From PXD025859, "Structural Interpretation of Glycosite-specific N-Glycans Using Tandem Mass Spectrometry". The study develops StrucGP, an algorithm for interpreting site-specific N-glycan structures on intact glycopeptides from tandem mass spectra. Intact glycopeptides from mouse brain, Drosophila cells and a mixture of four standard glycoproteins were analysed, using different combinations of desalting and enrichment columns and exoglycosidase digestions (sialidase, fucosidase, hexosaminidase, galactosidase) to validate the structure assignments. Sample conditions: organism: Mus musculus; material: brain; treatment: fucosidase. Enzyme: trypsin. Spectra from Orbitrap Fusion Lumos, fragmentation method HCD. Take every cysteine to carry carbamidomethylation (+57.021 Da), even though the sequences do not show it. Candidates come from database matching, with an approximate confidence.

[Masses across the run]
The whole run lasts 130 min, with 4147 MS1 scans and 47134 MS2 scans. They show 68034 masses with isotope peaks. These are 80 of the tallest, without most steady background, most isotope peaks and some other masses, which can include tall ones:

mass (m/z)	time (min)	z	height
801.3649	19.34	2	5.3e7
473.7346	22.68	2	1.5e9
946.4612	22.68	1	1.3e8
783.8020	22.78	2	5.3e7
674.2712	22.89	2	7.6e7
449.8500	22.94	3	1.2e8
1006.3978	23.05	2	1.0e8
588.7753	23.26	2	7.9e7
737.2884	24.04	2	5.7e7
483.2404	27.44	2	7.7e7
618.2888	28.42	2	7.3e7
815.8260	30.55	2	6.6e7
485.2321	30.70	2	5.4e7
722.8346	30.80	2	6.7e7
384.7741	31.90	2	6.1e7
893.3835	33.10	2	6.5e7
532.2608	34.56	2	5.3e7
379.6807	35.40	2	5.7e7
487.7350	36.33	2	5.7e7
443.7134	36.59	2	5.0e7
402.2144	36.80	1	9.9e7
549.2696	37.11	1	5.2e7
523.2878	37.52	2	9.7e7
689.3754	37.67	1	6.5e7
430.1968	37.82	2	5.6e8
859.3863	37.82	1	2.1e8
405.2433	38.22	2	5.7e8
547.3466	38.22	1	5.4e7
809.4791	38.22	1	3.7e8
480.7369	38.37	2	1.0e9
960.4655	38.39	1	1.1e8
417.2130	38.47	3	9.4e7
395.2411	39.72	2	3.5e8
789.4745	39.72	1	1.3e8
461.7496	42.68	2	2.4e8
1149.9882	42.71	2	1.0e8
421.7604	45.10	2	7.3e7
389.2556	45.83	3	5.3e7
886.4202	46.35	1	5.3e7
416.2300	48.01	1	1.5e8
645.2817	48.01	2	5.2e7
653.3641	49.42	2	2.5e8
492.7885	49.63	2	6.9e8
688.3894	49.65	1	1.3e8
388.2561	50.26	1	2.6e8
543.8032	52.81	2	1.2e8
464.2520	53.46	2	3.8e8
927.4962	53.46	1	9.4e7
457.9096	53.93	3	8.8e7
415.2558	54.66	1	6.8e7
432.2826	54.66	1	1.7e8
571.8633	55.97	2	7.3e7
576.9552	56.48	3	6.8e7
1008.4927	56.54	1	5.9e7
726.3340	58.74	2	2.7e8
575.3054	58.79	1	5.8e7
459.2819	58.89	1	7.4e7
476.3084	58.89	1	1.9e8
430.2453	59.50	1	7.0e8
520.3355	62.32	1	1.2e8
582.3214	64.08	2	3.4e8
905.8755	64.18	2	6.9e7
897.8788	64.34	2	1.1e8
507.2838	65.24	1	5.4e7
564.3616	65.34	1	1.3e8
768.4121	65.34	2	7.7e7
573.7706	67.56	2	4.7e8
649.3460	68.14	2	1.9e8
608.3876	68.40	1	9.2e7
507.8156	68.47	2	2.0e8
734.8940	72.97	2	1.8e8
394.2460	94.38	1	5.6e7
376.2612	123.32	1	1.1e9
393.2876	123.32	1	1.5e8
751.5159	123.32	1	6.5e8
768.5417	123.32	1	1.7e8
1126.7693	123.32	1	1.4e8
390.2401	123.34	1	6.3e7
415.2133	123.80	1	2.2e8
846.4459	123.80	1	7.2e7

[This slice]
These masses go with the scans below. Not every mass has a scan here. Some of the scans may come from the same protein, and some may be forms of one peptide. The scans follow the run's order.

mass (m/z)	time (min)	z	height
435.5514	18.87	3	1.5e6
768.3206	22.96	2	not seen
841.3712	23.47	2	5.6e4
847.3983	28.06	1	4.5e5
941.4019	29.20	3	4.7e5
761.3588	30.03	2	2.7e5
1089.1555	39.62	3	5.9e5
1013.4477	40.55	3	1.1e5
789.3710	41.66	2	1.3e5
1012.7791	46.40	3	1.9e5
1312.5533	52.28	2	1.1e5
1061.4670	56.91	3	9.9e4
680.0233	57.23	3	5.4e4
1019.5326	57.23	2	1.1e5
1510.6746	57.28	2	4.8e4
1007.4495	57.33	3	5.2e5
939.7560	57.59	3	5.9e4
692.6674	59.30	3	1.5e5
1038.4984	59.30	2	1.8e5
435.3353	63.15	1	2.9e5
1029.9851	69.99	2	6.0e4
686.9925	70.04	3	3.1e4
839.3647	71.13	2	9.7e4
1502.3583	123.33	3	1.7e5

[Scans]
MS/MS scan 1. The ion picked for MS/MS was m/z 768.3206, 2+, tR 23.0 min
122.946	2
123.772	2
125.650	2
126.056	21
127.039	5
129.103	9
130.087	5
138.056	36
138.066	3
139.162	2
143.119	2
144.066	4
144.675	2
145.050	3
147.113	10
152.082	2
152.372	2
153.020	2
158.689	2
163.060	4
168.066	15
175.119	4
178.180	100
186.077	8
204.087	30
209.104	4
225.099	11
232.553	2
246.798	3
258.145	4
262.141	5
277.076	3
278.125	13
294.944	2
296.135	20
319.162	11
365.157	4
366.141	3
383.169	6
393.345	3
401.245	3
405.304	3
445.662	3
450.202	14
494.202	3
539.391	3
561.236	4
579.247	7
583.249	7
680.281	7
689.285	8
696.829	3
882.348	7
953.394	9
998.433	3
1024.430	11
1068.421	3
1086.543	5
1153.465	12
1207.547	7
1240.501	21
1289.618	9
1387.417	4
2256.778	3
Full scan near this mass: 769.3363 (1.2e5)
Rank 1: SAHSEAADSTEMGDK, 0.99
Protein: MAP kinase-activating death domain protein (Madd, Q80U28)
Annotation:
- 147.113: y1
- 262.141: y2
- 319.162: y3
- 450.202: y4
- 579.247: y5
- 882.348: y8
- 953.394: y9
- 1024.430: y10
- 1153.465: y11
- 1240.501: y12
- 689.285: y13^2+
- 296.135: b3
- 383.169: b4
- 583.249: b6
- 129.103: y1-18
- 130.087: y1-17
- 561.236: y5-18
- 278.125: b3-18
- 365.157: b4-18
- 494.202: b5-18
- 1068.421: b11-18

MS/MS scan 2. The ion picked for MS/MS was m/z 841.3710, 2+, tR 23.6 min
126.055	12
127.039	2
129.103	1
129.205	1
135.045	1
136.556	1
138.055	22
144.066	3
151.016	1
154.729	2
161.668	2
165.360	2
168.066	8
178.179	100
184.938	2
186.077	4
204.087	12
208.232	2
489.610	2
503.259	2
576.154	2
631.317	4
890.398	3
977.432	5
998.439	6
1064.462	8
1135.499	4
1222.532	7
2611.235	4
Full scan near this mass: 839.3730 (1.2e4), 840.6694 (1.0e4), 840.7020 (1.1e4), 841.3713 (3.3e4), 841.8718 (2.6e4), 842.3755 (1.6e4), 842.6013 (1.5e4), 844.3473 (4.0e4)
Rank 1: VSDSASASSGSDQGPSSR, 0.90
Protein: Gamma-tubulin complex component 5 (Tubgcp5, Q8BKN5)
Annotation:
- 503.259: y5
- 631.317: y6
- 890.398: y9
- 977.432: y10
- 1064.462: y11
- 1135.499: y12
- 1222.532: y13

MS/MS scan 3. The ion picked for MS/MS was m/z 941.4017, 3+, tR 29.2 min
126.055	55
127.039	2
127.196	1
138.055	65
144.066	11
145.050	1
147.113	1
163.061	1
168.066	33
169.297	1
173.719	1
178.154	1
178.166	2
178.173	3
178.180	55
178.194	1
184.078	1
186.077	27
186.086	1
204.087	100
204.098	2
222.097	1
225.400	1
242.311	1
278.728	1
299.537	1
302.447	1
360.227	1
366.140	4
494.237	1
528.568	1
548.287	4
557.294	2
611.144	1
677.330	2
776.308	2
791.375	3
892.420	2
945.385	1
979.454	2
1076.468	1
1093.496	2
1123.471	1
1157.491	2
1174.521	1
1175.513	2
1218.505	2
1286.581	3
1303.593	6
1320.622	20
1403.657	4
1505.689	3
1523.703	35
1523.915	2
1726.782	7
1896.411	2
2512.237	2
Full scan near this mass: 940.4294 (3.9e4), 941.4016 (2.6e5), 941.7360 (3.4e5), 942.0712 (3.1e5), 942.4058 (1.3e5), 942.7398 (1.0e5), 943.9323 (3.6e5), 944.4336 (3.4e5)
Rank 1: INNSTNEGMNVK with an N-glycan of composition HexNAc5Hex3 (+1501.555 Da) (unlocalised), 0.90
Protein: Glutamate receptor ionotropic, NMDA 2A (Grin2a, P35436)
Annotation:
- 147.113: y1
- 360.227: y3
- 548.287: y5
- 677.330: y6
- 791.375: y7
- 892.420: y8
- 979.454: y9
- 1093.496: y10
- 1174.521: b11
- 1076.468: y10-17
- 1157.491: b11-17
- 138.055: oxonium HexNAc fragment
- 144.066: oxonium HexNAc fragment
- 168.066: oxonium HexNAc-2H2O
- 186.077: oxonium HexNAc-H2O
- 204.087: oxonium HexNAc
- 366.140: oxonium HexHexNAc
- 1320.622: Y0
- 1523.703: Y1
- 1726.782: Y2

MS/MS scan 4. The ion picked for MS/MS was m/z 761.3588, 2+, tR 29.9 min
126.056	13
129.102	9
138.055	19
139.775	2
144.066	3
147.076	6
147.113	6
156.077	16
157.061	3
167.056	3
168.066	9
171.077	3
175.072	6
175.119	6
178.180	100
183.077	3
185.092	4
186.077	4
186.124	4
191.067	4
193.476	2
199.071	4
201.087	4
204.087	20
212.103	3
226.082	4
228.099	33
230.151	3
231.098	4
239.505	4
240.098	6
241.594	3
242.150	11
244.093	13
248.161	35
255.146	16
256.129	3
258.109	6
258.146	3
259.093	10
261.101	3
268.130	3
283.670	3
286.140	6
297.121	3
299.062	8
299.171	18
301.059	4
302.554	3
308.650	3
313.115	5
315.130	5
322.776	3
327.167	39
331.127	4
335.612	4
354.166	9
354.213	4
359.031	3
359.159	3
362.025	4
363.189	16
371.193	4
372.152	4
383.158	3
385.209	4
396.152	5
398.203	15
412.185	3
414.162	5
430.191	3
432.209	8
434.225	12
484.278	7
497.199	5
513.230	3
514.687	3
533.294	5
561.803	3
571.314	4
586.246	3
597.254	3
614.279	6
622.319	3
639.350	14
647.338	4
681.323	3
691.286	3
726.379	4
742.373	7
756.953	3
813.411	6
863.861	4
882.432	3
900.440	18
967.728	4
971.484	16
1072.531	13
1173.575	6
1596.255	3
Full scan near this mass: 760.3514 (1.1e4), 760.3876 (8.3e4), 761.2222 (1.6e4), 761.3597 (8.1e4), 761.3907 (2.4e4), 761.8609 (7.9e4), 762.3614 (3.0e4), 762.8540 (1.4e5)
Rank 1: SSSSTTASSSPSTVVH, 0.99
Protein: MAP kinase-activating death domain protein (Madd, Q80U28)
Annotation:
- 156.077: y1
- 255.146: y2
- 354.213: y3
- 639.350: y6
- 726.379: y7
- 813.411: y8
- 900.440: y9
- 971.484: y10
- 1072.531: y11
- 1173.575: y12
- 175.072: b2
- 398.203: y8-18^2+
- 882.432: y9-18
- 157.061: b2-18
- 244.093: b3-18
- 331.127: b4-18
- 691.286: b8-18
- 147.076: a2
- 268.130: internal PST-18
- 286.140: internal PST
- 359.159: internal SSSP
- 385.209: internal PSTV
- 484.278: internal PSTVV

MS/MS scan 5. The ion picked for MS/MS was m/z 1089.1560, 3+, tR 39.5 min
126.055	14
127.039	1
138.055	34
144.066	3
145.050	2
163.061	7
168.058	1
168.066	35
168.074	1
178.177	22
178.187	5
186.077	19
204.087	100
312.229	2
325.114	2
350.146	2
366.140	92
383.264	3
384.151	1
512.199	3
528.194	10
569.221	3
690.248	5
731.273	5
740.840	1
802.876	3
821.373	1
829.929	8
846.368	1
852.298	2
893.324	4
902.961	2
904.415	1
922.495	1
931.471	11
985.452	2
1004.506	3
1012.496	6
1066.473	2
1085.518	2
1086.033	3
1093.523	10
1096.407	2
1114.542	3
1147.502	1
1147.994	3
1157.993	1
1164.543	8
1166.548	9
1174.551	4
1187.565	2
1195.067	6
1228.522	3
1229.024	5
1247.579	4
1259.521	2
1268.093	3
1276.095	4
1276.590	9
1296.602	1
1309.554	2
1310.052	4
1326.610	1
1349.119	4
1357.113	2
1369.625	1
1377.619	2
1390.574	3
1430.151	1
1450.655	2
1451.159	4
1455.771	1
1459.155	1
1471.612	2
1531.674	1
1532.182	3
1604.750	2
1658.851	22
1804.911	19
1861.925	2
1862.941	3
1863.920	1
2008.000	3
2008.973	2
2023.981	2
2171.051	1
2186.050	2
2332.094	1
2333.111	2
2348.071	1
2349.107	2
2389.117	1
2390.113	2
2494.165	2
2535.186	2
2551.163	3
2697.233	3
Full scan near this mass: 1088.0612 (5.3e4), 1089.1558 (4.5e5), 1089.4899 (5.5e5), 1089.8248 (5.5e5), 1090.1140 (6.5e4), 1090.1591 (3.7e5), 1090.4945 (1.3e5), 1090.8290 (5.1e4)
Rank 1: PEPM(+15.99)GNAEEPEIPYSYSREYNEYENIK with an M+1 precursor, 0.60; other, 0.40
Annotation:
- 1276.590: y20^2+
- 1390.574: b13-17

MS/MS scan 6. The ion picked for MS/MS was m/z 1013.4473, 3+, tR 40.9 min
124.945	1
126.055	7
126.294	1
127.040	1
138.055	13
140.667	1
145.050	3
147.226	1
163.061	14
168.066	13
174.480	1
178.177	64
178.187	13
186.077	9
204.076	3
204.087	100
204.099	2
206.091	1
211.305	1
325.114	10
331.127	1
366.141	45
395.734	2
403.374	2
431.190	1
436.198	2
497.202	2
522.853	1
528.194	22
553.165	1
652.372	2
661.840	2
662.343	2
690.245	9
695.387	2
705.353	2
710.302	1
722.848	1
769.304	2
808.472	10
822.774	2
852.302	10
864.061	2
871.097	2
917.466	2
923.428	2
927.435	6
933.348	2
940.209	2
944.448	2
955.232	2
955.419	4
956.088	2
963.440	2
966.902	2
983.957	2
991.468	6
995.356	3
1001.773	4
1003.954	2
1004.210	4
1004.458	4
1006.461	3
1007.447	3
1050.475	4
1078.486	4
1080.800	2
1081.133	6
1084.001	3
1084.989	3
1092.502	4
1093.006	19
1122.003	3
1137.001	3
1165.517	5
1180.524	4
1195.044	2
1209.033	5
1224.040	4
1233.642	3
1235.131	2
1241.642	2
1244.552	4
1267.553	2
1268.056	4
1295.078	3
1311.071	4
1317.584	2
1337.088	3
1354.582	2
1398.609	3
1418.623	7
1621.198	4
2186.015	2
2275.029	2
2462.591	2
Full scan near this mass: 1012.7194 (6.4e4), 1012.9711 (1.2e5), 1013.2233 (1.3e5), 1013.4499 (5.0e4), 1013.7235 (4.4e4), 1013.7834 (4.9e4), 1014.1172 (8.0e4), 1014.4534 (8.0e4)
Rank 1: SSSSTTASSSPSTVVHSAHSEAADSTEMGDK, 0.60; other, 0.40
Protein: MAP kinase-activating death domain protein (Madd, Q80U28), if the peptide is right
Annotation:
- 1078.486: y21^2+
- 1122.003: y22^2+
- 1165.517: y23^2+
- 1209.033: y24^2+
- 1244.552: y25^2+
- 955.419: y29^3+
- 1295.078: b27^2+
- 1337.088: y27-17^2+
- 331.127: b4-18
- 1007.447: prec-18^3+

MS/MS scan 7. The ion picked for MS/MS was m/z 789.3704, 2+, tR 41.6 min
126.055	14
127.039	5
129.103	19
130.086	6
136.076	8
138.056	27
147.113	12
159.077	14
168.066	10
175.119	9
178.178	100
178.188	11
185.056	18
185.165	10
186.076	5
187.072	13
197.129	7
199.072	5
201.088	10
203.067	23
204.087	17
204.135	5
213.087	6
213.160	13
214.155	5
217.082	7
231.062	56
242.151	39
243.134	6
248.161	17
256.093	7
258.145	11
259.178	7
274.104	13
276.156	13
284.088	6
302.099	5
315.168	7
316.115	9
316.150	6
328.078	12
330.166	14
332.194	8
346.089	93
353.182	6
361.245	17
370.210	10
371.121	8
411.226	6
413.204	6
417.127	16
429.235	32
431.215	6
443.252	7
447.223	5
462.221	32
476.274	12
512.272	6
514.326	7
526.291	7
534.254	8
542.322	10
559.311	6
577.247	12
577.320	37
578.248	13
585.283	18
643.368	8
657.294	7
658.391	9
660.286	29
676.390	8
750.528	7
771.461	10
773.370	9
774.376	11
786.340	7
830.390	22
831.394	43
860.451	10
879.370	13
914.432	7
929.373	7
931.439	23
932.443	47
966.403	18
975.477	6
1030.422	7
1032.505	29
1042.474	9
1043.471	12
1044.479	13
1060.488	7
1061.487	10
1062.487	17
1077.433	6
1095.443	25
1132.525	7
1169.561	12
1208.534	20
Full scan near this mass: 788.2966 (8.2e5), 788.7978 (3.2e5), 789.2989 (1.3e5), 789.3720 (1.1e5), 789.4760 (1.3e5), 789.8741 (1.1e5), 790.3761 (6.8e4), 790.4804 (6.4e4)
Rank 1: GALQIESSEESDQGK, 0.99
Protein: Receptor-type tyrosine-protein phosphatase F (Ptprf, A2A8L5)
Annotation:
- 147.113: y1
- 204.135: y2
- 332.194: y3
- 447.223: y4
- 534.254: y5
- 879.370: y8
- 966.403: y9
- 1095.443: y10
- 1208.534: y11
- 242.151: b3
- 370.210: b4
- 1044.479: b10
- 129.103: y1-18
- 130.086: y1-17
- 315.168: y3-17
- 1077.433: y10-18
- 660.286: y12-17^2+
- 353.182: b4-17
- 214.155: a3

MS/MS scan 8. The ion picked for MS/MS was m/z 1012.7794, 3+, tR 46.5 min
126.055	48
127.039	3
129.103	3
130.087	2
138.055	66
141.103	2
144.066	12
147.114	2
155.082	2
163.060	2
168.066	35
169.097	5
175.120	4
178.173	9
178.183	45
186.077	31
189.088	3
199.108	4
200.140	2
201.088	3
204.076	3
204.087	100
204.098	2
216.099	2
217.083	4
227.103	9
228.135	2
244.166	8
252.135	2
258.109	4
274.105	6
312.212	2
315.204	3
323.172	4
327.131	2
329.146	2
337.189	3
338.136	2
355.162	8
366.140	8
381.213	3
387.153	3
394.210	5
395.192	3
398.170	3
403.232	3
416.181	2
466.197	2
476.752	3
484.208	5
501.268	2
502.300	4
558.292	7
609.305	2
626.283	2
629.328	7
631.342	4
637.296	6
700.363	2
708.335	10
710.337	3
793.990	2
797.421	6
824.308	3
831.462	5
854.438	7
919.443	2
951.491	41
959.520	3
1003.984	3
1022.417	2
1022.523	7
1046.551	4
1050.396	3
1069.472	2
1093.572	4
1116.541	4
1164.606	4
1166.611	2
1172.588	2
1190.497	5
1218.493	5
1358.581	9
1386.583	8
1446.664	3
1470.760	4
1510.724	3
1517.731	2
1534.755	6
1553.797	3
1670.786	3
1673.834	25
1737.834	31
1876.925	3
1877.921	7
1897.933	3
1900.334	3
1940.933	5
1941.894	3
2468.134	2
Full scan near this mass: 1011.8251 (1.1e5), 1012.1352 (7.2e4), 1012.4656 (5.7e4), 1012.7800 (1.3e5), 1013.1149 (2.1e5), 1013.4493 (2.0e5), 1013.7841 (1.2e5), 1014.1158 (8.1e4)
Rank 1: VQN(+1501.56)M(+15.99)SQSIEVLDR, 0.90
Protein: Noelin (Olfm1, O88998)
Annotation:
- 175.120: y1
- 403.232: y3
- 502.300: y4
- 631.342: y5
- 831.462: y7
- 959.520: y8
- 1046.551: y9
- 228.135: b2
- 200.140: a2
- 138.055: oxonium HexNAc fragment
- 144.066: oxonium HexNAc fragment
- 168.066: oxonium HexNAc-2H2O
- 186.077: oxonium HexNAc-H2O
- 204.087: oxonium HexNAc
- 366.140: oxonium HexHexNAc
- 1534.755: Y0
- 1737.834: Y1
- 1940.933: Y2
- 216.099: internal SQ

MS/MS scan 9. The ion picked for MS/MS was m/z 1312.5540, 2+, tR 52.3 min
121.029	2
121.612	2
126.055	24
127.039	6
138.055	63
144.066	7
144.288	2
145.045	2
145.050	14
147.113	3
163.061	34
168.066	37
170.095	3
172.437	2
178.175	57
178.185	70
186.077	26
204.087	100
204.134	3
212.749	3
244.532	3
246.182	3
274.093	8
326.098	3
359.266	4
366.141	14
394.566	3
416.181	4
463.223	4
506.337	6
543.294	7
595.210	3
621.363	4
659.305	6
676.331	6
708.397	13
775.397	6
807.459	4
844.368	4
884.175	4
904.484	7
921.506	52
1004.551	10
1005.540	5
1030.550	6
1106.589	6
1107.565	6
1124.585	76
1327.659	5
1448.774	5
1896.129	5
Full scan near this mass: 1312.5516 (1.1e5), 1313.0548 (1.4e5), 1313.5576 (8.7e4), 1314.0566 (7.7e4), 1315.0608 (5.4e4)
Rank 1: N(+1702.58)VSDFLVK, 0.90
Protein: ATP-binding cassette sub-family A member 7 (Abca7, Q91V24) (or a close relative)
Annotation:
- 147.113: y1
- 246.182: y2
- 359.266: y3
- 506.337: y4
- 621.363: y5
- 708.397: y6
- 807.459: y7
- 416.181: b4
- 676.331: b6
- 775.397: b7
- 659.305: b6-17
- 138.055: oxonium HexNAc fragment
- 144.066: oxonium HexNAc fragment
- 168.066: oxonium HexNAc-2H2O
- 186.077: oxonium HexNAc-H2O
- 204.087: oxonium HexNAc
- 366.141: oxonium HexHexNAc
- 921.506: Y0
- 1124.585: Y1
- 1327.659: Y2
- 463.223: internal SDFL

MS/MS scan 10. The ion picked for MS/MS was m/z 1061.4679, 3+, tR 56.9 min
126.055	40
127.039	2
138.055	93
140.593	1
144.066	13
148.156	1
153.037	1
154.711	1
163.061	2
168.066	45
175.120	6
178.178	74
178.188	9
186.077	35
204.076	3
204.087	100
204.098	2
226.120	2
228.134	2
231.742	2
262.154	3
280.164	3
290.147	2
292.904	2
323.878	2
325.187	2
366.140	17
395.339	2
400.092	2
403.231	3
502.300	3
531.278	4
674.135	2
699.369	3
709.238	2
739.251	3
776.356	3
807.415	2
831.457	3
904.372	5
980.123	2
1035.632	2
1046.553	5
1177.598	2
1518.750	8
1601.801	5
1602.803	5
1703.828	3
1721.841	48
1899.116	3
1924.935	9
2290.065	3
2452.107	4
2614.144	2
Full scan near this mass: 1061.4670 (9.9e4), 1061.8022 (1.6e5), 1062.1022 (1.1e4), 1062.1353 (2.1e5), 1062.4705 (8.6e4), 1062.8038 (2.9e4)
Rank 1: VQNMSQSIEVLDR plus an N-glycan near 1664 Da; its composition is open, 0.90
Protein: Noelin (Olfm1, O88998)
Annotation:
- 175.120: y1
- 290.147: y2
- 403.231: y3
- 502.300: y4
- 831.457: y7
- 1046.553: y9
- 1177.598: y10
- 228.134: b2
- 138.055: oxonium HexNAc fragment
- 144.066: oxonium HexNAc fragment
- 168.066: oxonium HexNAc-2H2O
- 186.077: oxonium HexNAc-H2O
- 204.087: oxonium HexNAc
- 366.140: oxonium HexHexNAc
- 1518.750: Y0
- 1721.841: Y1
- 1924.935: Y2

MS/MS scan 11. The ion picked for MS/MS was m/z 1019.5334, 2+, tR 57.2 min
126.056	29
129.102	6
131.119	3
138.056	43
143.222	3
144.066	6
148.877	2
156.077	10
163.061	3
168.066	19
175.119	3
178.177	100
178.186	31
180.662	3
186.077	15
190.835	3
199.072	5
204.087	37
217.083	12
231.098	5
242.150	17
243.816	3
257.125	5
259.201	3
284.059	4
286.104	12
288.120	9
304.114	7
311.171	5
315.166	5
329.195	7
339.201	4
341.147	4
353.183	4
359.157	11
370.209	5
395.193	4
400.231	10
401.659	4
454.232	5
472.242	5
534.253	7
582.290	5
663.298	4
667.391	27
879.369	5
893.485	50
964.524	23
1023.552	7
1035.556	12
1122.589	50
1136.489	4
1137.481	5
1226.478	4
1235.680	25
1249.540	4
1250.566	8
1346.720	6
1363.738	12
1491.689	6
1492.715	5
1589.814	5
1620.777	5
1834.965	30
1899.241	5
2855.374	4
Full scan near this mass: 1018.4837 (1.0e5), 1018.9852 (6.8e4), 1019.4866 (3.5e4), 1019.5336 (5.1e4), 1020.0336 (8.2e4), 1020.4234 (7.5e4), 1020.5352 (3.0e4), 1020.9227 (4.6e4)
Rank 1: TEGALQISAAPEPAVAPGR, carrying O-linked sugar of composition HexNAc1 (+203.079 Da) at an undetermined site, 0.90
Protein: SH3 and multiple ankyrin repeat domains protein 2 (Shank2, Q80Z38)
Annotation:
- 175.119: y1
- 329.195: y3
- 400.231: y4
- 667.391: y7
- 893.485: y9
- 964.524: y10
- 1035.556: y11
- 1122.589: y12
- 1235.680: y13
- 1363.738: y14
- 231.098: b2
- 288.120: b3
- 359.157: b4
- 472.242: b5
- 1346.720: y14-17
- 341.147: b4-18
- 454.232: b5-18
- 582.290: b6-18
- 138.056: oxonium HexNAc fragment
- 144.066: oxonium HexNAc fragment
- 168.066: oxonium HexNAc-2H2O
- 186.077: oxonium HexNAc-H2O
- 204.087: oxonium HexNAc
- 1834.965: Y0
- 242.150: internal LQ
- 370.209: internal GALQ
- 395.193: internal APEP

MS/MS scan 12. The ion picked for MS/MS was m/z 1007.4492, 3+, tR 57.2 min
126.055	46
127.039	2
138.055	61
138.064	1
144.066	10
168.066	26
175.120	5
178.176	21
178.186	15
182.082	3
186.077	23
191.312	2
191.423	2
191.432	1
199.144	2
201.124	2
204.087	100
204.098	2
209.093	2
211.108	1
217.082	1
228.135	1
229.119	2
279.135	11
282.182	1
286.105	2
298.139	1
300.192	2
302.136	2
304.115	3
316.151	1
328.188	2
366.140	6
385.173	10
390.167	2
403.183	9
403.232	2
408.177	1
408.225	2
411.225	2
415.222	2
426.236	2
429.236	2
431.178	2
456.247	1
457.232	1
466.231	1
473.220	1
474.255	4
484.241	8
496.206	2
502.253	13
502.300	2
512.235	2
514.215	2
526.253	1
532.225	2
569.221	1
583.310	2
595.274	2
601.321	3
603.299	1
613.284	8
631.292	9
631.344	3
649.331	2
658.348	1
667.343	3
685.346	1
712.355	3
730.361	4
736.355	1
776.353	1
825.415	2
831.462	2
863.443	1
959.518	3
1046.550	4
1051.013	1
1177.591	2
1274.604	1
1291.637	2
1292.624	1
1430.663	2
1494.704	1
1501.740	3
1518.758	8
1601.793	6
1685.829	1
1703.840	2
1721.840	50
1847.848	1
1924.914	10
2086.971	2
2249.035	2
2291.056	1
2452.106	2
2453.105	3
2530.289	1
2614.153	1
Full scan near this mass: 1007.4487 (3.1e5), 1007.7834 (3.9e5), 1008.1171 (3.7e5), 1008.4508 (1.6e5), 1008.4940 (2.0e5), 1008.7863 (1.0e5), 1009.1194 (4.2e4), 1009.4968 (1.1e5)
Rank 1: VQN(+1501.56)MSQSIEVLDR, 0.90
Protein: Noelin (Olfm1, O88998)
Annotation:
- 175.120: y1
- 403.232: y3
- 502.300: y4
- 631.344: y5
- 831.462: y7
- 959.518: y8
- 1046.550: y9
- 1177.591: y10
- 1291.637: y11
- 228.135: b2
- 473.220: b4
- 1274.604: y11-17
- 211.108: b2-17
- 138.055: oxonium HexNAc fragment
- 144.066: oxonium HexNAc fragment
- 168.066: oxonium HexNAc-2H2O
- 186.077: oxonium HexNAc-H2O
- 204.087: oxonium HexNAc
- 366.140: oxonium HexHexNAc
- 1518.758: Y0
- 1721.840: Y1
- 1924.914: Y2
- 2086.971: Y3
- 2249.035: Y4
- 201.124: internal SI
- 229.119: internal EV
- 328.188: internal VLD
- 429.236: internal SIEV
- 457.232: internal EVLD

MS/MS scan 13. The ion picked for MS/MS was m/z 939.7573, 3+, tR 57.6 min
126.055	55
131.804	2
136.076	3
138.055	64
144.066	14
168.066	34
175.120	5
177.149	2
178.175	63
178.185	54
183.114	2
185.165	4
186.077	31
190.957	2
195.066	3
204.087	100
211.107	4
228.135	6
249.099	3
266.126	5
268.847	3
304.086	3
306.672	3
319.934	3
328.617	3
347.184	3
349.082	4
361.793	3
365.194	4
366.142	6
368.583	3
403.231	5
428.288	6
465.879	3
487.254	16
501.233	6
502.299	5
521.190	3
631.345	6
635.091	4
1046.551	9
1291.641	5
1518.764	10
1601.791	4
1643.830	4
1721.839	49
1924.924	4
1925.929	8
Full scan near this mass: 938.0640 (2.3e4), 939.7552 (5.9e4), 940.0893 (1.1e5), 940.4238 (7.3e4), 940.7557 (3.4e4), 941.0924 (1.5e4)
Rank 1: VQNMSQSIEVLDR with an N-glycan of about 1298 Da, composition not settled, 0.90
Protein: Noelin (Olfm1, O88998)
Annotation:
- 175.120: y1
- 403.231: y3
- 502.299: y4
- 631.345: y5
- 1046.551: y9
- 1291.641: y11
- 228.135: b2
- 211.107: b2-17
- 138.055: oxonium HexNAc fragment
- 144.066: oxonium HexNAc fragment
- 168.066: oxonium HexNAc-2H2O
- 186.077: oxonium HexNAc-H2O
- 204.087: oxonium HexNAc
- 366.142: oxonium HexHexNAc
- 1518.764: Y0
- 1721.839: Y1
- 1924.924: Y2
- 1925.929: Y2 isotope

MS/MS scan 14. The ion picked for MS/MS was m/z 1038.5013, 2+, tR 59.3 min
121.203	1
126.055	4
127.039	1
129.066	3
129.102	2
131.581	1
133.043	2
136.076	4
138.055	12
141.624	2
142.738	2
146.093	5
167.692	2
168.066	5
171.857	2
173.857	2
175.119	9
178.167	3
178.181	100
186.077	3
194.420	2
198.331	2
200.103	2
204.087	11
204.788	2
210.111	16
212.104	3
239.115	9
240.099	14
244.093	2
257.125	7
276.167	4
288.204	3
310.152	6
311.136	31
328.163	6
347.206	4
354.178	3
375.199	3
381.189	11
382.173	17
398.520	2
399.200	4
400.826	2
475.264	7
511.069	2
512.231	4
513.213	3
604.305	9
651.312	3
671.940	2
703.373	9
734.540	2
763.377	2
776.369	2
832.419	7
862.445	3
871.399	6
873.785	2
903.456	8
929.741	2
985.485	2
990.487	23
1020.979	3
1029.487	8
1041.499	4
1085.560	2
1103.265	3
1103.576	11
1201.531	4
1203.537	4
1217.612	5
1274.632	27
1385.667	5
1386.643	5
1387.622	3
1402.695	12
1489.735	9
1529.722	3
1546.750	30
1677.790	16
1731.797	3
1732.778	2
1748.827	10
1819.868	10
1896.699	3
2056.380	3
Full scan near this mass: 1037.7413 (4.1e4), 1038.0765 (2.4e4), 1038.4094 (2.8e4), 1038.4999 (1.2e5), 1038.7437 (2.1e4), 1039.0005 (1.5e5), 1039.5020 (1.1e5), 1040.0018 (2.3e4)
Rank 1: QQAAMGSQGNLSAEVEQATR, 0.99
Protein: V-type proton ATPase subunit G 2 (Atp6v1g2, Q9WTT4)
Annotation:
- 175.119: y1
- 276.167: y2
- 347.206: y3
- 475.264: y4
- 604.305: y5
- 703.373: y6
- 832.419: y7
- 903.456: y8
- 990.487: y9
- 1103.576: y10
- 1217.612: y11
- 1274.632: y12
- 1402.695: y13
- 1489.735: y14
- 1546.750: y15
- 1677.790: y16
- 1748.827: y17
- 1819.868: y18
- 257.125: b2
- 328.163: b3
- 399.200: b4
- 1085.560: y10-18
- 1385.667: y13-17
- 1529.722: y15-17
- 1731.797: y17-17
- 239.115: b2-18
- 240.099: b2-17
- 310.152: b3-18
- 311.136: b3-17
- 381.189: b4-18
- 382.173: b4-17
- 512.231: b5-18
- 513.213: b5-17
- 1029.487: prec-18^2+
- 200.103: internal QA

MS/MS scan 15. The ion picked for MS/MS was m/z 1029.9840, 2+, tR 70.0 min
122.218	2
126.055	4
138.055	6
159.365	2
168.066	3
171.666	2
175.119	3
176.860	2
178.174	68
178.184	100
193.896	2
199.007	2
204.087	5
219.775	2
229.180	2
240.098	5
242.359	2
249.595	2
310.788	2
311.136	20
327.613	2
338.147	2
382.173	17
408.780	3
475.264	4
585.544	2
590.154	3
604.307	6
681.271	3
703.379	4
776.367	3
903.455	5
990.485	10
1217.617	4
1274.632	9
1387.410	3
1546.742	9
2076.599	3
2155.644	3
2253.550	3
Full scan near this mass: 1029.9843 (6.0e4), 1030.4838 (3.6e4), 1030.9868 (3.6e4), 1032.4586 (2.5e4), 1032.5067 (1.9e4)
Compared with scan 14, the neutral mass is about 17.03 Da lighter. Recurring here: scan 14's y4, y5, y6, y8, y9, y11, y12 and y15. Shifted by that mass: that scan's b3 to 311.136, b4 to 382.173.
Rank 1: (-17.03)-QQAAMGSQGNLSAEVEQATR, 0.99
Protein: V-type proton ATPase subunit G 2 (Atp6v1g2, Q9WTT4)
Annotation:
- 175.119: y1
- 475.264: y4
- 604.307: y5
- 703.379: y6
- 903.455: y8
- 990.485: y9
- 1217.617: y11
- 1274.632: y12
- 1546.742: y15
- 240.098: b2
- 311.136: b3
- 382.173: b4

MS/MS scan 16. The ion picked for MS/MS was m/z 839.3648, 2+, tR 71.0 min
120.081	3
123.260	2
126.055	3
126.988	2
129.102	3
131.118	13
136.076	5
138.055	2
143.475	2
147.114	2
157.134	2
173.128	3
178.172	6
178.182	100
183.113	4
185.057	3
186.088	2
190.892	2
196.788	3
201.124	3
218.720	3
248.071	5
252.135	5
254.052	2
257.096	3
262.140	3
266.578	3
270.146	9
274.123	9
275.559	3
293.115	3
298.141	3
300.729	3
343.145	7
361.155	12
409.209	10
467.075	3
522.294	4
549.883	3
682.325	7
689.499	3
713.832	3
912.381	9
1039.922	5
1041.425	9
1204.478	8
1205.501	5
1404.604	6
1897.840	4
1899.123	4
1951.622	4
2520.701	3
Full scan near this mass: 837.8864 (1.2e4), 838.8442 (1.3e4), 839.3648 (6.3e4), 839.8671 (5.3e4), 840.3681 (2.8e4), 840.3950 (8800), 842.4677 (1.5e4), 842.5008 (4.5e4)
Rank 1: LCSLYEN(+0.98)DCIFDK, 0.95
Protein: Serine/threonine-protein phosphatase 2A 55 kDa regulatory subunit B alpha isoform (Ppp2r2a, Q6P1F6) (or a close relative)
Annotation:
- 147.114: y1
- 262.140: y2
- 409.209: y3
- 522.294: y4
- 682.325: y5
- 912.381: y7
- 1041.425: y8
- 1204.478: y9
- 1404.604: y11
- 274.123: b2
- 361.155: b3
- 129.102: y1-18
- 343.145: b3-18
- 120.081: imm. F
- 136.076: imm. Y

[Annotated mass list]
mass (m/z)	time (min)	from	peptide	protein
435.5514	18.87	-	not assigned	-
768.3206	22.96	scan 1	SAHSEAADSTEMGDK	Madd
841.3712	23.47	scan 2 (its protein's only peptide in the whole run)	VSDSASASSGSDQGPSSR	Tubgcp5 (rests on one peptide)
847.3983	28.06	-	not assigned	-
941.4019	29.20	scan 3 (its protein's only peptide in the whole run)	INNSTNEGMNVK plus an N-glycan of composition HexNAc5Hex3 (+1501.555 Da), site not determined	Grin2a (rests on one peptide)
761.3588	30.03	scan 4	SSSSTTASSSPSTVVH	Madd
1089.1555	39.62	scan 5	PEPM(+15.99)GNAEEPEIPYSYSREYNEYENIK with an M+1 precursor (uncertain)	-
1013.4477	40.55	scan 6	SSSSTTASSSPSTVVHSAHSEAADSTEMGDK (uncertain)	Madd, if the peptide is right
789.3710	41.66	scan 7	GALQIESSEESDQGK	Ptprf
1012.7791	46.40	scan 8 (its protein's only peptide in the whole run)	VQN(+1501.56)M(+15.99)SQSIEVLDR	Olfm1 (rests on one peptide)
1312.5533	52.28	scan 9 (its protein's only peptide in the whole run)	N(+1702.58)VSDFLVK	Abca7 (or a close relative) (rests on one peptide)
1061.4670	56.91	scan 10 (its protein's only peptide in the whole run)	VQNMSQSIEVLDR with an N-glycan of about 1664 Da, composition not settled	Olfm1 (rests on one peptide)
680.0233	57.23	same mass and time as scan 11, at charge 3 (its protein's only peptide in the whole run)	TEGALQISAAPEPAVAPGR with O-linked sugar of composition HexNAc1 (+203.079 Da); the site is not settled	Shank2 (rests on one peptide)
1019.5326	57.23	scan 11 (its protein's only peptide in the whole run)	TEGALQISAAPEPAVAPGR + O-linked sugar of composition HexNAc1 (+203.079 Da) (site open)	Shank2 (rests on one peptide)
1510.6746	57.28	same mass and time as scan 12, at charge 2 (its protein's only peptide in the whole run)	VQN(+1501.56)MSQSIEVLDR	Olfm1 (rests on one peptide)
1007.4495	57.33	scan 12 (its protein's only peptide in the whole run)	VQN(+1501.56)MSQSIEVLDR	Olfm1 (rests on one peptide)
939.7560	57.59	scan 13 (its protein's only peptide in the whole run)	VQNMSQSIEVLDR, glycosylated (about 1298 Da of glycan, composition uncertain)	Olfm1 (rests on one peptide)
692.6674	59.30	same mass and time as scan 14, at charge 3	QQAAMGSQGNLSAEVEQATR	Atp6v1g2
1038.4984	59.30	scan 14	QQAAMGSQGNLSAEVEQATR	Atp6v1g2
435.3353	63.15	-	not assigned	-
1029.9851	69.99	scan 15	(-17.03)-QQAAMGSQGNLSAEVEQATR	Atp6v1g2
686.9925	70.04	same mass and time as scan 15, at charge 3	(-17.03)-QQAAMGSQGNLSAEVEQATR	Atp6v1g2
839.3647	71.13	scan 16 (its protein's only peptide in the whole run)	LCSLYEN(+0.98)DCIFDK	Ppp2r2a (or a close relative) (rests on one peptide)
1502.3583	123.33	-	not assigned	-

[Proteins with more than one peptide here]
- Scans 1 and 4: 2 peptides of MAP kinase-activating death domain protein (Madd, Q80U28). These scans cover residues 699-729 of its 1577 residues. Scan 6 may belong here too.